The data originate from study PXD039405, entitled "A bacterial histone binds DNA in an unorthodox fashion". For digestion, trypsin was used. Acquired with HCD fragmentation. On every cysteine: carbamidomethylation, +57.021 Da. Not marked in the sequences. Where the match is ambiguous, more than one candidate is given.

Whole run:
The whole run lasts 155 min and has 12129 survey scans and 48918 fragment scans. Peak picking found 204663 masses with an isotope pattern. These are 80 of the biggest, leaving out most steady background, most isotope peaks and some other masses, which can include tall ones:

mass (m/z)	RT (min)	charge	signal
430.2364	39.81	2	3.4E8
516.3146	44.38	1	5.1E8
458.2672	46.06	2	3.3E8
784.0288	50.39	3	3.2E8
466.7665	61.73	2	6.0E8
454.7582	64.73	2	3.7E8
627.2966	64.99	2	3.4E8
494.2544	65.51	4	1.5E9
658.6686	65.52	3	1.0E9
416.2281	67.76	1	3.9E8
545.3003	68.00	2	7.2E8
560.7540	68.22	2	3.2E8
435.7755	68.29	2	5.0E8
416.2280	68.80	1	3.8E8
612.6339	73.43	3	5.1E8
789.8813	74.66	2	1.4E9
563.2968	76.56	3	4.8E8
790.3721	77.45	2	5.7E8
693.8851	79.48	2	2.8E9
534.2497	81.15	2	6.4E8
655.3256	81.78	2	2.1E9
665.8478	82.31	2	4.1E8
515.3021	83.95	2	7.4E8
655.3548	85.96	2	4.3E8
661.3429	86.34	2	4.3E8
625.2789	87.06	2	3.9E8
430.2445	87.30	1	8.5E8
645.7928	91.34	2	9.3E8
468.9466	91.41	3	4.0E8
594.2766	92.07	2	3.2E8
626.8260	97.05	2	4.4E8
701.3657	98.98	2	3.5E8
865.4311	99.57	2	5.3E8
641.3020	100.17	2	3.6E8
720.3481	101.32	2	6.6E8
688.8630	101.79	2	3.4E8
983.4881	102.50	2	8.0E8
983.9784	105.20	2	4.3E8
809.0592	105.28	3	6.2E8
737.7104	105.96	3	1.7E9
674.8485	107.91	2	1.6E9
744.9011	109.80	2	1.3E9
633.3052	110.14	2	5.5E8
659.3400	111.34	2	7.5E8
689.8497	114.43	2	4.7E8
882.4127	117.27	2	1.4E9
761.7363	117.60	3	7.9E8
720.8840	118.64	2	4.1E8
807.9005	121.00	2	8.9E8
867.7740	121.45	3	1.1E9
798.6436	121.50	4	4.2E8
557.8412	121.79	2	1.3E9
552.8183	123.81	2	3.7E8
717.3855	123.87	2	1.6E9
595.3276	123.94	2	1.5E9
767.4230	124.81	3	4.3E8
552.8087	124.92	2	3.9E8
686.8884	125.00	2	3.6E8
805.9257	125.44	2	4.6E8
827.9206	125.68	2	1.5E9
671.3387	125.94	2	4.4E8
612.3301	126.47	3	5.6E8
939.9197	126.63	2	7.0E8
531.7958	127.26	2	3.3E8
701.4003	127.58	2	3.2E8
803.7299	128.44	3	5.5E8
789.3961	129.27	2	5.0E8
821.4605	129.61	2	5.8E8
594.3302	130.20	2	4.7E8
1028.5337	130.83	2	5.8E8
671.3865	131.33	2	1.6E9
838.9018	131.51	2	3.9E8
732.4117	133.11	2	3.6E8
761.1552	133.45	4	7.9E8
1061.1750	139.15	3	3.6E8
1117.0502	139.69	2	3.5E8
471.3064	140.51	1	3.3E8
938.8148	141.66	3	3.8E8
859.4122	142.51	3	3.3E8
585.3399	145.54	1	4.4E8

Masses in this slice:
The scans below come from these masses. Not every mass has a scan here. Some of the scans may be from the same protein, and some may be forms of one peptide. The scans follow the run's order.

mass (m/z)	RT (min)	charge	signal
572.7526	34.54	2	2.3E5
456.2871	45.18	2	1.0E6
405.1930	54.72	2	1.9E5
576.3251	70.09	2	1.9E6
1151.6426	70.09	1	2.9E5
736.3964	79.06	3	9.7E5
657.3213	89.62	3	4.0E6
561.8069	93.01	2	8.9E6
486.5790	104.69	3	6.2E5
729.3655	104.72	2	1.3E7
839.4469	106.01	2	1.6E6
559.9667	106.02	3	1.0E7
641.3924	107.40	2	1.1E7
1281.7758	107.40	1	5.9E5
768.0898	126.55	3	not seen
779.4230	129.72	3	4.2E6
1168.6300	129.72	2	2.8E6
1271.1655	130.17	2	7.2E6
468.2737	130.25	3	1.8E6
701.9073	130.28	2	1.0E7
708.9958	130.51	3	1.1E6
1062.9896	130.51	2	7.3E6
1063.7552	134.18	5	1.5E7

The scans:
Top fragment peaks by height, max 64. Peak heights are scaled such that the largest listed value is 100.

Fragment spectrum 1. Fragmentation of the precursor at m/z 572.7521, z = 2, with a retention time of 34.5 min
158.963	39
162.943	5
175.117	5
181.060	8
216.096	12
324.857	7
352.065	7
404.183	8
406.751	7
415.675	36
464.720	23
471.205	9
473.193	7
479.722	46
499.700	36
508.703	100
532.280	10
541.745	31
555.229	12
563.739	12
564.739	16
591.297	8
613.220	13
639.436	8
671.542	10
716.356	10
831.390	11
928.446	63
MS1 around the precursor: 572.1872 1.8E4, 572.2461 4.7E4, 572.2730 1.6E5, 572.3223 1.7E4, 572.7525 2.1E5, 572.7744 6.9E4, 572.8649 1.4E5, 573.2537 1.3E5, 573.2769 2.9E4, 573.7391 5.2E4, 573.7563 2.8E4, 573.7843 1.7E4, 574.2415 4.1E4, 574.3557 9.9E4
Peak labels: nothing assigned
Candidate sequences: no peptide assigned

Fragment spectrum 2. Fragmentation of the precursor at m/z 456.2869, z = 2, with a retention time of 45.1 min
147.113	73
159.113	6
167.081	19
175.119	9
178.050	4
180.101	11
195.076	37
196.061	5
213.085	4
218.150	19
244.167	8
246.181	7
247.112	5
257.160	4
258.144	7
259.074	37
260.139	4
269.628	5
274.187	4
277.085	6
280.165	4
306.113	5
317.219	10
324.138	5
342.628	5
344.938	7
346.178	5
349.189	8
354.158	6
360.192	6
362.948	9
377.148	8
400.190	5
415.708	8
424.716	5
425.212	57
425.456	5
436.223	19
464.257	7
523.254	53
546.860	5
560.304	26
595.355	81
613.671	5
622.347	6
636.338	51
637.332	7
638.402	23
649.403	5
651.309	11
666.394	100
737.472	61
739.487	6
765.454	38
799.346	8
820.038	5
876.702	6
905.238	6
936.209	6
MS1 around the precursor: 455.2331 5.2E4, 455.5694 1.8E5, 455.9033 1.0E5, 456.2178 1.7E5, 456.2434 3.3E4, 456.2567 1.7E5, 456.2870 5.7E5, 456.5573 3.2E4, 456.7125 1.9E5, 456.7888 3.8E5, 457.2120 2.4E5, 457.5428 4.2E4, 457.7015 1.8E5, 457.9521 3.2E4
Peak labels: y1 +K = 147.113 | y2 +V = 246.181 | y3 +A = 317.219 | b5 = 595.355 | b6 +A = 666.394 | b7 +V = 765.454 | a6 = 638.402
Candidate sequences:
1. RPVLEAVK (likely, 75%)
Source protein: DNA topoisomerase (ATP-hydrolyzing) (top6A, Q6MJB7), if the peptide is right

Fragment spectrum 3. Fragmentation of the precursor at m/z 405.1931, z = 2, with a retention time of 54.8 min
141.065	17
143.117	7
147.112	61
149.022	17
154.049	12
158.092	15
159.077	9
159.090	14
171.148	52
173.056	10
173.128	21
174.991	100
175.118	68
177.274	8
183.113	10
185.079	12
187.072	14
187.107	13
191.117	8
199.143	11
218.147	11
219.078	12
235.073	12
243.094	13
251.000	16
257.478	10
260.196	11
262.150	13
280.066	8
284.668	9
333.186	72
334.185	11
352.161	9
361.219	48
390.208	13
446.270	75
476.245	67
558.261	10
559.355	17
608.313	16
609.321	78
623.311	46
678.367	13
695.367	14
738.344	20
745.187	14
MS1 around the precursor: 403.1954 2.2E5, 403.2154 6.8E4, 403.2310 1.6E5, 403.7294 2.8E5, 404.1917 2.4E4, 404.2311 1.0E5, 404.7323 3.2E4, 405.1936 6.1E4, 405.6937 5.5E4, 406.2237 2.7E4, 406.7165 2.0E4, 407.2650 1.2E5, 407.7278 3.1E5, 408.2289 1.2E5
Peak labels: y1 +R = 175.118 | y2 +S = 262.150 | y3 +V = 361.219 | y4 +D = 476.245 | y5 +F = 623.311 | y6 +D = 738.344 | b2 +AD = 187.072 | y1-NH3 = 158.092 | a2 = 159.077
Candidate sequences:
1. ADFDVSR (confident, 99%)
Source protein: Inner membrane protein CreD (creD, P08369, Escherichia coli)

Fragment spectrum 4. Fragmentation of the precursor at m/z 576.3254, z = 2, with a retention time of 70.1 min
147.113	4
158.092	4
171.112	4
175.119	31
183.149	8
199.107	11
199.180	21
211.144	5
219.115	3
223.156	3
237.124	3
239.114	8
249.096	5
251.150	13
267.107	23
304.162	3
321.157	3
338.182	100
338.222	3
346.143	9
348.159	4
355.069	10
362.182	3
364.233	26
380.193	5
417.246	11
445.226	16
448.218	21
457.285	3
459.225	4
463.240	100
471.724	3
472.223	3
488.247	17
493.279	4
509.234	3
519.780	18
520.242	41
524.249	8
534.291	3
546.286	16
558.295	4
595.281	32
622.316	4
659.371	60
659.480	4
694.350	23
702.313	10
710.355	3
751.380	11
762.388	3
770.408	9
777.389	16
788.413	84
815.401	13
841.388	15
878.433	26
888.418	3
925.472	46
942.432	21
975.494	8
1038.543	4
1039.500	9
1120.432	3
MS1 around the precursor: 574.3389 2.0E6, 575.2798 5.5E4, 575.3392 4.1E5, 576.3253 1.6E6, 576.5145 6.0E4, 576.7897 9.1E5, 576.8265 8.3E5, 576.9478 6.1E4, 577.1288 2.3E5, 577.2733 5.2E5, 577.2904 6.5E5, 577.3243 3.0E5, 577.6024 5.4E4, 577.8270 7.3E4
Peak labels: y1 +R = 175.119 | y2 +E = 304.162 | y3 +L = 417.246 | y4 +E = 546.286 | y5 +L = 659.371 | y6 +E = 788.413 | y7 +H = 925.472 | y7^2 = 463.240 | y8^2 +L = 519.780 | b3 +ILH = 364.233 | b4 +E = 493.279 | y1-NH3 = 158.092 | y6-H2O = 770.408 | a2 = 199.180 | LH-CO internal = 223.156 | HE-CO internal = 239.114 | HE-H2O internal = 249.096 | LH internal = 251.150 | HE internal = 267.107 | LHE-H2O internal = 362.182 | LHE internal = 380.193 | HELE internal = 509.234
Candidate sequences:
1. ILHELELER (confident, 99%)
Source protein: Ribosome-binding factor A (rbfA, Q6MMS5)
Looks chimeric with: IPTM[+15.9949]VAADYR, 2+, precursor 576.79. Ions: b2 = 211.144 | y2 = 338.182 | b4 = 459.225 | y4 = 524.249 | b5 = 558.295 | y5 = 595.281 | y6 = 694.350 | b8 = 815.401 | y7 = 841.388 | y8 = 942.432

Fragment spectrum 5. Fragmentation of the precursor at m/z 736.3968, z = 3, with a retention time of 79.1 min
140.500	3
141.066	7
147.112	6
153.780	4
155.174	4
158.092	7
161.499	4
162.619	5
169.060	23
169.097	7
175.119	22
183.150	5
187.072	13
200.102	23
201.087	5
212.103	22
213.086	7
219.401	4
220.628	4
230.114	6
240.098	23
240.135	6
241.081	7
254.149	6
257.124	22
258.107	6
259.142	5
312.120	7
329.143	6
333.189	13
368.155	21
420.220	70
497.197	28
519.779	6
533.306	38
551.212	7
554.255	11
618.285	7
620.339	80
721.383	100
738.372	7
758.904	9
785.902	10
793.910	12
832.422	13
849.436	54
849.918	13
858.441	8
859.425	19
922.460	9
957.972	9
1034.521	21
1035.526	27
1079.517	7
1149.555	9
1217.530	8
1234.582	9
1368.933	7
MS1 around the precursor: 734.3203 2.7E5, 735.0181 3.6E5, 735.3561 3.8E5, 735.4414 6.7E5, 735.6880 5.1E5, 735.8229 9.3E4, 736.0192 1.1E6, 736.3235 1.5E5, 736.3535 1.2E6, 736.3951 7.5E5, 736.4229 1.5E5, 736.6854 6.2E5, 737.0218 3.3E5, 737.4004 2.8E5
Peak labels: nothing assigned
Candidate sequences: no confident match

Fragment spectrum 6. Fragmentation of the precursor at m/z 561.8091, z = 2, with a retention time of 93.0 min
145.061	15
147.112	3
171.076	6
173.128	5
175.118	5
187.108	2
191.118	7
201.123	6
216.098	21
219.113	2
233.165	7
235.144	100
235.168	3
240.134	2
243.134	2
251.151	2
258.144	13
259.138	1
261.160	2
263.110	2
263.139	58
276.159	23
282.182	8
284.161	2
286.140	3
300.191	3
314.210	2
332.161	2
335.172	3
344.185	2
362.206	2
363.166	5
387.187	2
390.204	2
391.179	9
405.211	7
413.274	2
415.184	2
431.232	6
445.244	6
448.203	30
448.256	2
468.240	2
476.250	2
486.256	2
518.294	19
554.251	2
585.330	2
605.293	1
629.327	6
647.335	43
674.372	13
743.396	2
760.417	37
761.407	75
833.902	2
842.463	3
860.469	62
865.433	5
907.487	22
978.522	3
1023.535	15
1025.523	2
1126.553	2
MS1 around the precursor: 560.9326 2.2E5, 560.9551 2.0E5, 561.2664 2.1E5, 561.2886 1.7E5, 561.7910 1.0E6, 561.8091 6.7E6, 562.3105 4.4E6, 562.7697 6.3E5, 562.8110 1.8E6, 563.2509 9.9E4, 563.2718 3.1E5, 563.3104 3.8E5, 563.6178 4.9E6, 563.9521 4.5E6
Peak labels: y1 +K = 147.112 | y3 +DE = 391.179 | y4 +G = 448.203 | y6 +IL = 674.372 | y7 +S = 761.407 | y8 +V = 860.469 | y9 +Y = 1023.535 | b2 +VY = 263.139 | b3 +V = 362.206 | y2-H2O = 258.144 | y7-H2O = 743.396 | y8-H2O = 842.463 | b4-H2O = 431.232 | a2 = 235.144 | SI-CO internal = 173.128 | VS internal = 187.108 | SI internal = 201.123 | VSI-H2O internal = 282.182 | LGD internal = 286.140 | VSI internal = 300.191 | SIL internal = 314.210 | VSIL internal = 413.274 | LGDE internal = 415.184
Candidate sequences:
1. VYVSILGDEK (probable, 90%)
Source protein: Ribosome-binding factor A (rbfA, Q6MMS5)

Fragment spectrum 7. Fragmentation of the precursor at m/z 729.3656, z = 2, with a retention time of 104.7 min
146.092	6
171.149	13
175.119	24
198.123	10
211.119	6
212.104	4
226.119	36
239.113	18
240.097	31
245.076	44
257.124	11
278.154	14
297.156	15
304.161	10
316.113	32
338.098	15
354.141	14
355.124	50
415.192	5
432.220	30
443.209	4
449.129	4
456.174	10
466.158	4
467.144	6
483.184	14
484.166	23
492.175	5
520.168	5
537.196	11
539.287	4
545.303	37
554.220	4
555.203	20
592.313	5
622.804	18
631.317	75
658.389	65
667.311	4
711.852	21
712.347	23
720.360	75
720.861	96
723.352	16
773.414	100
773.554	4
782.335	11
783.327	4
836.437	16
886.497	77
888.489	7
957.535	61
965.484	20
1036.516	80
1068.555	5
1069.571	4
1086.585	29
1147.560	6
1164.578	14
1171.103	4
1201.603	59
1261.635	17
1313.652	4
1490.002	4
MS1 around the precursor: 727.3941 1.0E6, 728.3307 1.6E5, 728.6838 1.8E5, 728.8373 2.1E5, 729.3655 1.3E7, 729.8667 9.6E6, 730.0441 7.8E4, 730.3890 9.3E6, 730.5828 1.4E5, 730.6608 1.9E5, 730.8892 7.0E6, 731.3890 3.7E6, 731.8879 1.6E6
Peak labels: y1 +R = 175.119 | y2 +E = 304.161 | y3 +Q = 432.220 | y4 +L = 545.303 | y5 +L = 658.389 | y6 +D = 773.414 | y7 +L = 886.497 | y8 +A = 957.535 | y9 +E = 1086.585 | y10 +D = 1201.603 | b2 +QQ = 257.124 | y3-NH3 = 415.192 | b2-H2O = 239.113 | b2-NH3 = 240.097 | b3-H2O = 354.141 | b3-NH3 = 355.124 | b4-H2O = 483.184 | b4-NH3 = 484.166 | b5-H2O = 554.220 | b5-NH3 = 555.203 | b7-H2O = 782.335 | parent-H2O^2 = 720.360 | DE internal = 245.076 | DEA internal = 316.113 | parent-H2O^2 M+1 = 720.861
Candidate sequences:
1. QQDEALDLLQER (confident, 99%)
Source protein: Ribosome-binding factor A (rbfA, Q6MMS5)

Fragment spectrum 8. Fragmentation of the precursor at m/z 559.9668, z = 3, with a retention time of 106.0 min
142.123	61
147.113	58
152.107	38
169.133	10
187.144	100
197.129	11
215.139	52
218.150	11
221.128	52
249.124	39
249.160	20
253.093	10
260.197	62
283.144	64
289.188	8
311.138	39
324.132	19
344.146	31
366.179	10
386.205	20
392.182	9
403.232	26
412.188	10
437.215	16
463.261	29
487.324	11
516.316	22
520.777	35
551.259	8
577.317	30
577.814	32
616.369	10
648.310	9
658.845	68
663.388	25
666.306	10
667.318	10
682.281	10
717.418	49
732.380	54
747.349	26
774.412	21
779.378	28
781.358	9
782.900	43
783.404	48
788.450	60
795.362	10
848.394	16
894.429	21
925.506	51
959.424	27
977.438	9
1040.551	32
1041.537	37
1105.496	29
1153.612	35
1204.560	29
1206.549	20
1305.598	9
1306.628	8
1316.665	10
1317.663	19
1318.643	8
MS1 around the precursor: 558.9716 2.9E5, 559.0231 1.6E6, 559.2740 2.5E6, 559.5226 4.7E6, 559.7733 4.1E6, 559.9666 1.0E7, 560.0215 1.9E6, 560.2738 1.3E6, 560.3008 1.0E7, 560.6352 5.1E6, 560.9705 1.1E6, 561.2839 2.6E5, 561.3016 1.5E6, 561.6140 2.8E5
Peak labels: y1 +K = 147.113 | y2 +L = 260.197 | y4 +QV = 487.324 | y5 +E = 616.369 | y6 +T = 717.418 | y7 +A = 788.450 | y8 +H = 925.506 | y8^2 = 463.261 | y9 +D = 1040.551 | y9^2 = 520.777 | y10 +L = 1153.612 | y10^2 = 577.317 | y11 +Y = 1316.665 | y11^2 = 658.845 | y12^2 +F = 732.380 | y13^2 +T = 782.900 | b2 +LT = 215.139 | b2-H2O = 197.129 | a2 = 187.144 | TF-CO internal = 221.128 | TF internal = 249.124 | DH internal = 253.093 | FY-CO internal = 283.144 | FY internal = 311.138 | DHA internal = 324.132 | LDH internal = 366.179 | YLD internal = 392.182 | TFY internal = 412.188 | LDHA internal = 437.215 | y10^2 M+1 = 577.814 | y13^2 M+1 = 783.404
Candidate sequences:
1. LTFYLDHATEQVLK (confident, 99%)
Source protein: Ribosome-binding factor A (rbfA, Q6MMS5)

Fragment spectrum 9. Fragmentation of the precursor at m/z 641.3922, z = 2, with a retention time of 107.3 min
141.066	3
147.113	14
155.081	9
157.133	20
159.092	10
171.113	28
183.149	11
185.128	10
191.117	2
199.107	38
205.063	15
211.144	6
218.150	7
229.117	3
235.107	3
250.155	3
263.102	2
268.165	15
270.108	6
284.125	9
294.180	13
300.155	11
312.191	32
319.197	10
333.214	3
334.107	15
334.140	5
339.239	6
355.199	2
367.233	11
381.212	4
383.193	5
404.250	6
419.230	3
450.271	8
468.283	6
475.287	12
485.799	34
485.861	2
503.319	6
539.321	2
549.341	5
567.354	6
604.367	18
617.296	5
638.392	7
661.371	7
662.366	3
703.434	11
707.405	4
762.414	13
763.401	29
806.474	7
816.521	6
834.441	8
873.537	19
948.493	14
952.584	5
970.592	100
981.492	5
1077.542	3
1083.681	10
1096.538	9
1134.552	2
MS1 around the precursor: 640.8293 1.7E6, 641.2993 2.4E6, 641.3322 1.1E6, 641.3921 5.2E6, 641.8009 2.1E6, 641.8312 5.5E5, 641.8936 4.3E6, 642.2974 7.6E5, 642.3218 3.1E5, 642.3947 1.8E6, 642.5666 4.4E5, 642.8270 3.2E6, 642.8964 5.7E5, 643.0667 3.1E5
Peak labels: y1 +K = 147.113 | y3 +SV = 333.214 | y4 +A = 404.250 | y5 +V = 503.319 | y6 +T = 604.367 | y7 +V = 703.434 | y8 +L = 816.521 | y9 +G = 873.537 | y10 +P = 970.592 | y10^2 = 485.799 | y11 +L = 1083.681 | b2 +TP = 199.107 | b3 +L = 312.191 | y10-H2O = 952.584 | b3-H2O = 294.180 | a2 = 171.113 | PG internal = 155.081 | PL-CO internal = 183.149 | PL internal = 211.144 | LPG internal = 268.165 | PGLV internal = 367.233 | PGLVT internal = 468.283
Candidate sequences:
1. TPLPGLVTVASVK (confident, 99%)
Source protein: Ribosome-binding factor A (rbfA, Q6MMS5)
Looks chimeric with: M[+15.9949]GEWTWGVTAK, 2+, precursor 641.30. Ions: b2 = 205.063 | y2 = 218.150 | y3 = 319.197 | b3 = 334.107 | y5 = 475.287 | y7 = 762.414 | y8 = 948.493 | y9 = 1077.542 | y10 = 1134.552

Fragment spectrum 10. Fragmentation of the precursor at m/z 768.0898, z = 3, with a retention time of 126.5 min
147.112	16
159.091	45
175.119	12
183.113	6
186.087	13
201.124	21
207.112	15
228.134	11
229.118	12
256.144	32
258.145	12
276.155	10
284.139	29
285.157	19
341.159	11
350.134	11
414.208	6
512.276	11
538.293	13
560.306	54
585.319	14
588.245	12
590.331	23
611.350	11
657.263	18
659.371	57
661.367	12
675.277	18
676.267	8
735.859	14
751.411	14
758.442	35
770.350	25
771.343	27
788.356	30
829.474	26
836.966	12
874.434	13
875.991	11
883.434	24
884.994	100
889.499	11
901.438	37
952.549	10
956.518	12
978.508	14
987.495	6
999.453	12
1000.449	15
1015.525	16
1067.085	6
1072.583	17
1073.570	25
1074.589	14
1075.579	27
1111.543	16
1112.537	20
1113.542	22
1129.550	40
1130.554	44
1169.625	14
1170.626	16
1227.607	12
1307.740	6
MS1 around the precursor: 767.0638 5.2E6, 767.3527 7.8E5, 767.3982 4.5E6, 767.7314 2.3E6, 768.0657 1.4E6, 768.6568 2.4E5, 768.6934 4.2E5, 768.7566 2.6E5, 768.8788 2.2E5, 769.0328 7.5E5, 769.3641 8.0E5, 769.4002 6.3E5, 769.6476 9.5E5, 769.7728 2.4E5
Peak labels: nothing assigned
Candidate sequences: no peptide assigned

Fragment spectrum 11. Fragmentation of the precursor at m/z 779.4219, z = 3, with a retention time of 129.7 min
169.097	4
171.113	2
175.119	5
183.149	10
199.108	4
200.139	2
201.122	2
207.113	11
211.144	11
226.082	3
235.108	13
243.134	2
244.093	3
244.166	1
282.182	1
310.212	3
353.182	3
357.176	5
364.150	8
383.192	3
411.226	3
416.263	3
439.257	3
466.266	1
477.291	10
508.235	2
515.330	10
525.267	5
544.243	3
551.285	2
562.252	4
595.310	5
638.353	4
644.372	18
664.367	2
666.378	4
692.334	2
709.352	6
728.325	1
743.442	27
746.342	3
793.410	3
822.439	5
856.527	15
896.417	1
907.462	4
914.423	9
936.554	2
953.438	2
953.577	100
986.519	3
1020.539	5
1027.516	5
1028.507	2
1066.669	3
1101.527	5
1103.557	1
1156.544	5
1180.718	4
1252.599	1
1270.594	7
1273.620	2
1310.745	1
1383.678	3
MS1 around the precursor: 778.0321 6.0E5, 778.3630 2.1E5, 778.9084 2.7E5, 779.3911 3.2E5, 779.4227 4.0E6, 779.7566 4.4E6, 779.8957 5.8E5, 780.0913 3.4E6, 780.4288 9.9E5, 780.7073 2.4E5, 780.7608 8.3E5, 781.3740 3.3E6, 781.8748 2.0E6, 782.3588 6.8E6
Peak labels: y1 +R = 175.119 | y3 +QI = 416.263 | y4 +V = 515.330 | y5 +E = 644.372 | y6 +V = 743.442 | y7 +L = 856.527 | y8 +P = 953.577 | y8^2 = 477.291 | y9 +L = 1066.669 | y10 +N = 1180.718 | b2 +YA = 235.108 | b3 +E = 364.150 | b5 +PT = 562.252 | b7 +PS = 746.342 | b9 +PA = 914.423 | b10 +L = 1027.516 | b11 +E = 1156.544 | b12 +N = 1270.594 | b13 +L = 1383.678 | y8-NH3 = 936.554 | b5-H2O = 544.243 | b7-H2O = 728.325 | b9-H2O = 896.417 | b12-H2O = 1252.599 | a2 = 207.113 | PA internal = 169.097 | PT-CO internal = 171.113 | LP-CO internal = 183.149 | PT internal = 199.108 | LP internal = 211.144 | EN-H2O internal = 226.082 | LE internal = 243.134 | EN internal = 244.093 | PAL internal = 282.182 | PLV internal = 310.212 | PSPA internal = 353.182 | LEN internal = 357.176 | PTPS internal = 383.192 | PALE internal = 411.226 | PLVE internal = 439.257 | PSPAL internal = 466.266 | PALEN internal = 525.267 | PTPSPA internal = 551.285 | PSPALE internal = 595.310 | PALENL internal = 638.353 | PLVEVQ internal = 666.378
Candidate sequences:
1. YAEPTPSPALENLPLVEVQIR (confident, 99%)
Source protein: Outer membrane protein beta-barrel domain-containing protein (Bd3894, Q6MGN0)

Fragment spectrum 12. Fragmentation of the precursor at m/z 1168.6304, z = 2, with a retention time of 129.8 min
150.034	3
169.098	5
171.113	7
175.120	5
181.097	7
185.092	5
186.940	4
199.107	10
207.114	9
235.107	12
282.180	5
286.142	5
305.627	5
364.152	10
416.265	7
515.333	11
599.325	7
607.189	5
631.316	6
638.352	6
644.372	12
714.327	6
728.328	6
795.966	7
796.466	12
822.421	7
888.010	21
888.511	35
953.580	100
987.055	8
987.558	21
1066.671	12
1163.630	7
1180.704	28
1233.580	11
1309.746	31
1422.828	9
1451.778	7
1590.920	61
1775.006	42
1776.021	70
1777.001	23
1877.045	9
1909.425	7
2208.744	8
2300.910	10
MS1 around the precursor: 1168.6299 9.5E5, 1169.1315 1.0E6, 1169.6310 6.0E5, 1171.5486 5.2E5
The same neutral mass as scan 11, at another charge and at about the same time. Recurring here: scan 11's b3, y1, y3, y4, y5, y8, y9 and y10.
Peak labels: y1 +R = 175.120 | y3 +QI = 416.265 | y4 +V = 515.333 | y5 +E = 644.372 | y8 +PLV = 953.580 | y9 +L = 1066.671 | y10 +N = 1180.704 | y11 +E = 1309.746 | y12 +L = 1422.828 | y14 +PA = 1590.920 | y14^2 = 795.966 | y16 +PS = 1775.006 | y16^2 = 888.010 | y18^2 +PT = 987.055 | b2 +YA = 235.107 | b3 +E = 364.152 | b7-H2O = 728.328 | a2 = 207.114 | PA internal = 169.098 | PT-CO internal = 171.113 | PT-H2O internal = 181.097 | PS internal = 185.092 | PT internal = 199.107 | PAL internal = 282.180 | TPS internal = 286.142 | PALENL internal = 638.352 | y14^2 M+1 = 796.466 | y16^2 M+1 = 888.511 | y16 M+1 = 1776.021
Candidate sequences:
1. YAEPTPSPALENLPLVEVQIR (confident, 99%)
Source protein: Outer membrane protein beta-barrel domain-containing protein (Bd3894, Q6MGN0)

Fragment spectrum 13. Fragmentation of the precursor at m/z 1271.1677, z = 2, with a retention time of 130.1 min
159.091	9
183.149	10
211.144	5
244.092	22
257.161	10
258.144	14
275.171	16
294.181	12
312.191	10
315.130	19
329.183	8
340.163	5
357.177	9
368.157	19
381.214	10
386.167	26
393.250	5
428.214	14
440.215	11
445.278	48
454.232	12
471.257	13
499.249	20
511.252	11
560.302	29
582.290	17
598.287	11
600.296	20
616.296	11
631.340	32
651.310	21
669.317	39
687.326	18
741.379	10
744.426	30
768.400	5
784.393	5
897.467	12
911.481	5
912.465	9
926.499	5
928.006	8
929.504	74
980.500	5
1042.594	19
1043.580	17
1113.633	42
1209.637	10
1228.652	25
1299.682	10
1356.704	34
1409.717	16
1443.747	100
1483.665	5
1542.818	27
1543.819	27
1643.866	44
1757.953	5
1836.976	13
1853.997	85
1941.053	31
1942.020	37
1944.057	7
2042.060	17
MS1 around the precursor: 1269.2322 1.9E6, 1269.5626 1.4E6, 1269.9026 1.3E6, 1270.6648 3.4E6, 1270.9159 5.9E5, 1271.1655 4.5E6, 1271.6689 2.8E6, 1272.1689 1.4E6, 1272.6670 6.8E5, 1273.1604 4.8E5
Peak labels: y2 +QK = 275.171 | y4 +GI = 445.278 | y5 +D = 560.302 | y6 +A = 631.340 | y7 +L = 744.426 | y9 +GQ = 929.504 | y10 +I = 1042.594 | y11 +A = 1113.633 | y12 +D = 1228.652 | y13 +A = 1299.682 | y14 +G = 1356.704 | y15 +S = 1443.747 | y16 +V = 1542.818 | y17 +T = 1643.866 | y19 +PI = 1853.997 | y20 +S = 1941.053 | y21 +T = 2042.060 | b5 = 386.167 | b6 +L = 499.249 | b7 +T = 600.296 | b8 +S = 687.326 | b9 +P = 784.393 | b10 +I = 897.467 | y2-H2O = 257.161 | y2-NH3 = 258.144 | y9-H2O = 911.481 | y9-NH3 = 912.465 | y19-NH3 = 1836.976 | b5-H2O = 368.157 | b7-H2O = 582.290 | b8-H2O = 669.317 | b11-H2O = 980.500 | a6 = 471.257 | PI-CO internal = 183.149 | PI internal = 211.144 | AGD internal = 244.092 | PIT-H2O internal = 294.181 | PIT internal = 312.191 | AAGD internal = 315.130 | AGDL internal = 357.177 | QLAD internal = 428.214 | y16 M+1 = 1543.819
Candidate sequences:
1. AAAGDLTSPITVSGADAIGQLADGIQK isolated at M+1 (probable, 90%)
Source protein: Methyl-accepting chemotaxis protein (mcpA, Q6MJE7)

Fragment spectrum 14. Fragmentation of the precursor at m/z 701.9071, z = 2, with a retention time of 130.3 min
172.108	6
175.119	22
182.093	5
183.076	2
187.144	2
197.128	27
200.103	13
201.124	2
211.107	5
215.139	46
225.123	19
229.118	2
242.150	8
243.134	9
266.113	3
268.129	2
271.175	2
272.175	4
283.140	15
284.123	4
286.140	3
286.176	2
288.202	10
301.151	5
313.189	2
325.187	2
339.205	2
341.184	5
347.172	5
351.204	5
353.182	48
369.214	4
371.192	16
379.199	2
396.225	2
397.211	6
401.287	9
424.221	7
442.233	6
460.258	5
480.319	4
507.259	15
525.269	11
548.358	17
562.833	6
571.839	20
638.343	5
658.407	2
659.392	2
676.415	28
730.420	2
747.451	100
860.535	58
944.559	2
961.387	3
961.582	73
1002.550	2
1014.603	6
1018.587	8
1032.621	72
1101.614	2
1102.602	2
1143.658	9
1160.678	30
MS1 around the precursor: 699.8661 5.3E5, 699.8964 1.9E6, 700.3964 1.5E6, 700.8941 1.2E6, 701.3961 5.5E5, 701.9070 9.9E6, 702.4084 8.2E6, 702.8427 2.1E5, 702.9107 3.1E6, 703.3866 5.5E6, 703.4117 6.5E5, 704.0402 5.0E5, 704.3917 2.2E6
Peak labels: y1 +R = 175.119 | y2 +I = 288.202 | y3 +L = 401.287 | y4 +F = 548.358 | y5 +Q = 676.415 | y6 +A = 747.451 | y7 +I = 860.535 | y8 +T = 961.582 | y9 +A = 1032.621 | y10 +Q = 1160.678 | b2 +EI = 243.134 | b3 +Q = 371.192 | b4 +A = 442.233 | y2-NH3 = 271.175 | y5-NH3 = 659.392 | y6-NH3 = 730.420 | y8-NH3 = 944.559 | y9-H2O = 1014.603 | y10-NH3 = 1143.658 | y10-H2O^2 = 571.839 | b2-H2O = 225.123 | b3-H2O = 353.182 | b4-H2O = 424.221 | b5-H2O = 525.269 | a2 = 215.139 | QA-CO internal = 172.108 | QA internal = 200.103 | IQ internal = 242.150 | QAT-H2O internal = 283.140 | ATI internal = 286.176 | QAT internal = 301.151 | IQA internal = 313.189 | AQF internal = 347.172 | IAQF internal = 460.258
Candidate sequences:
1. EIQATIAQFLIR (probable, 90%)
2. EIQATIAQFLLR (unlikely, 10%)
Source protein: Ribosome-binding factor A (rbfA, Q6MMS5)

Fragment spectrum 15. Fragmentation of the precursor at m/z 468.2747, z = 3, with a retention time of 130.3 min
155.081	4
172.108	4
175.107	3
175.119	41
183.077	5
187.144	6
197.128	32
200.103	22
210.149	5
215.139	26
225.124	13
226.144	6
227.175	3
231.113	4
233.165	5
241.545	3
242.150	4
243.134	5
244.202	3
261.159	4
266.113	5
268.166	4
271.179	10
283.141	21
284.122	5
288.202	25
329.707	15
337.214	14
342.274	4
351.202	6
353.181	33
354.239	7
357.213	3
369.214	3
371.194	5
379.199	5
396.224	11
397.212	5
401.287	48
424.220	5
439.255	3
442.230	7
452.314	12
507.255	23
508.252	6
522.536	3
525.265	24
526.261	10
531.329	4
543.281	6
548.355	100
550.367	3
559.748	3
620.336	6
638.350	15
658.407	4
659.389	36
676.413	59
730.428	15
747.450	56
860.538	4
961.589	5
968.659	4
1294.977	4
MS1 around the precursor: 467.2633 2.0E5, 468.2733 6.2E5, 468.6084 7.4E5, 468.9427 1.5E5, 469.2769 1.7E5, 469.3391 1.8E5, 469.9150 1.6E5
The same neutral mass as scan 14, at another charge and at about the same time. The peaks in common include that scan's y1, y2, y3, y4, y5, y6, y7 and y8.
Peak labels: y1 +R = 175.119 | y2 +I = 288.202 | y3 +L = 401.287 | y4 +F = 548.355 | y5 +Q = 676.413 | y6 +A = 747.450 | y7 +I = 860.538 | y8 +T = 961.589 | b2 +EI = 243.134 | b3 +Q = 371.194 | b4 +A = 442.230 | b5 +T = 543.281 | y2-NH3 = 271.179 | y4-NH3 = 531.329 | y5-NH3 = 659.389 | y6-NH3 = 730.428 | b2-H2O = 225.124 | b3-H2O = 353.181 | b4-H2O = 424.220 | b5-H2O = 525.265 | b6-H2O = 638.350 | a2 = 215.139 | QA-CO internal = 172.108 | QA internal = 200.103 | LI internal = 227.175 | FL-CO internal = 233.165 | IQ internal = 242.150 | FL internal = 261.159 | ATIA internal = 357.213
Candidate sequences:
1. EIQATIAQFLIR (probable, 90%)
2. EIQATIAQFLLR (unlikely, 10%)
Source protein: Ribosome-binding factor A (rbfA, Q6MMS5)

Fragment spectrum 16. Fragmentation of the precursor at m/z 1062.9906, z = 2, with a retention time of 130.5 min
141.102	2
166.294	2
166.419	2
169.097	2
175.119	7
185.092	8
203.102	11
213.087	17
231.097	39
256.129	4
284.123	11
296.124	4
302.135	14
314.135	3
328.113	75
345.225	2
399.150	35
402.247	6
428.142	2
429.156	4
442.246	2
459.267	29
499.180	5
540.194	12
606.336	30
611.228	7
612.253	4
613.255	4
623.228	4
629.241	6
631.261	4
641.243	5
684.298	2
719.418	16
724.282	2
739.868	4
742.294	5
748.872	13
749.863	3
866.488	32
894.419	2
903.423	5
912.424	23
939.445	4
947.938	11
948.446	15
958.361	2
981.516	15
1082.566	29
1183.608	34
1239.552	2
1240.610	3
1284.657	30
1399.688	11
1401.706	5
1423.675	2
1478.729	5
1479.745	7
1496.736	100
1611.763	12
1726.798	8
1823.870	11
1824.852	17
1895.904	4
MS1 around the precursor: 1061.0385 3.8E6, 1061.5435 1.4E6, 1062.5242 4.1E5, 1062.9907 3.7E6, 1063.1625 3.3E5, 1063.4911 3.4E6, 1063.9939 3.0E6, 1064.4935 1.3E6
Peak labels: y1 +R = 175.119 | y3 +GL = 345.225 | y4 +G = 402.247 | y5 +G = 459.267 | y6 +F = 606.336 | y7 +L = 719.418 | y8 +F = 866.488 | y9 +D = 981.516 | y10 +T = 1082.566 | y11 +T = 1183.608 | y12 +T = 1284.657 | y13 +D = 1399.688 | y14 +P = 1496.736 | y14^2 = 748.872 | y15 +D = 1611.763 | y16 +D = 1726.798 | y17^2 +P = 912.424 | y18^2 +A = 947.938 | b2 +TE = 231.097 | b3 +A = 302.135 | b6 +PDD = 629.241 | y5-NH3 = 442.246 | y14-H2O = 1478.729 | y14-H2O^2 = 739.868 | y17-H2O^2 = 903.423 | b2-H2O = 213.087 | b3-H2O = 284.123 | b6-H2O = 611.228 | a2 = 203.102 | AP-CO internal = 141.102 | AP internal = 169.097 | PDT-H2O internal = 296.124 | PDT internal = 314.135 | PDD internal = 328.113 | APDD internal = 399.150 | PDDPD internal = 540.194 | PDTTTD internal = 631.261 | PDDPDT internal = 641.243 | y18^2 M+1 = 948.446 | y14-H2O M+1 = 1479.745
Candidate sequences:
1. TEAPDDPDTTTDFLFGGGLR (confident, 99%)
Source protein: Outer membrane protein beta-barrel domain-containing protein (Bd3894, Q6MGN0)

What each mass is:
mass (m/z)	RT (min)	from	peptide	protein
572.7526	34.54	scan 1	no label	-
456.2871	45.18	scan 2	RPVLEAVK (uncertain)	top6A, if the peptide is right
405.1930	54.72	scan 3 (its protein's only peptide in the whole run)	ADFDVSR	creD (rests on one peptide)
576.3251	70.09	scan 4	ILHELELER	rbfA
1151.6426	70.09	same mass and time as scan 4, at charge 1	ILHELELER	rbfA
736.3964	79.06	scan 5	no label	-
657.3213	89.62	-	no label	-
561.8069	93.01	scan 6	VYVSILGDEK	rbfA
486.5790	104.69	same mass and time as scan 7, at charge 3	QQDEALDLLQER	rbfA
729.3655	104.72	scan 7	QQDEALDLLQER	rbfA
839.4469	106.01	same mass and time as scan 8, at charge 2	LTFYLDHATEQVLK	rbfA
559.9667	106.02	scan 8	LTFYLDHATEQVLK	rbfA
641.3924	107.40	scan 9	TPLPGLVTVASVK	rbfA
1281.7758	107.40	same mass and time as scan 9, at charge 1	TPLPGLVTVASVK	rbfA
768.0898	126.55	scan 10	no label	-
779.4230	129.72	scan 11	YAEPTPSPALENLPLVEVQIR	Outer membrane protein beta-barrel domain-containing protein (Q6MGN0)
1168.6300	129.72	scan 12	YAEPTPSPALENLPLVEVQIR	Outer membrane protein beta-barrel domain-containing protein (Q6MGN0)
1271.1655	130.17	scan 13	AAAGDLTSPITVSGADAIGQLADGIQK isolated at M+1	mcpA
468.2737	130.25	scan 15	EIQATIAQFLIR	rbfA
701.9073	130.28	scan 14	EIQATIAQFLIR	rbfA
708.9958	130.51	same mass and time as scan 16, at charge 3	TEAPDDPDTTTDFLFGGGLR	Outer membrane protein beta-barrel domain-containing protein (Q6MGN0)
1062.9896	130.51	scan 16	TEAPDDPDTTTDFLFGGGLR	Outer membrane protein beta-barrel domain-containing protein (Q6MGN0)
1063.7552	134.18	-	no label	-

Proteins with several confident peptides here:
- Scans 4, 6, 7, 8, 9, 14 and 15: 6 peptides of Ribosome-binding factor A (rbfA, Q6MMS5). These scans cover residues 16-27, 31-43, 53-74, 94-107 and 111-119 of its 134 residues.
- Scans 11, 12 and 16: 2 peptides of Outer membrane protein beta-barrel domain-containing protein (Bd3894, Q6MGN0). These scans cover residues 108-128 and 307-326 of its 329 residues.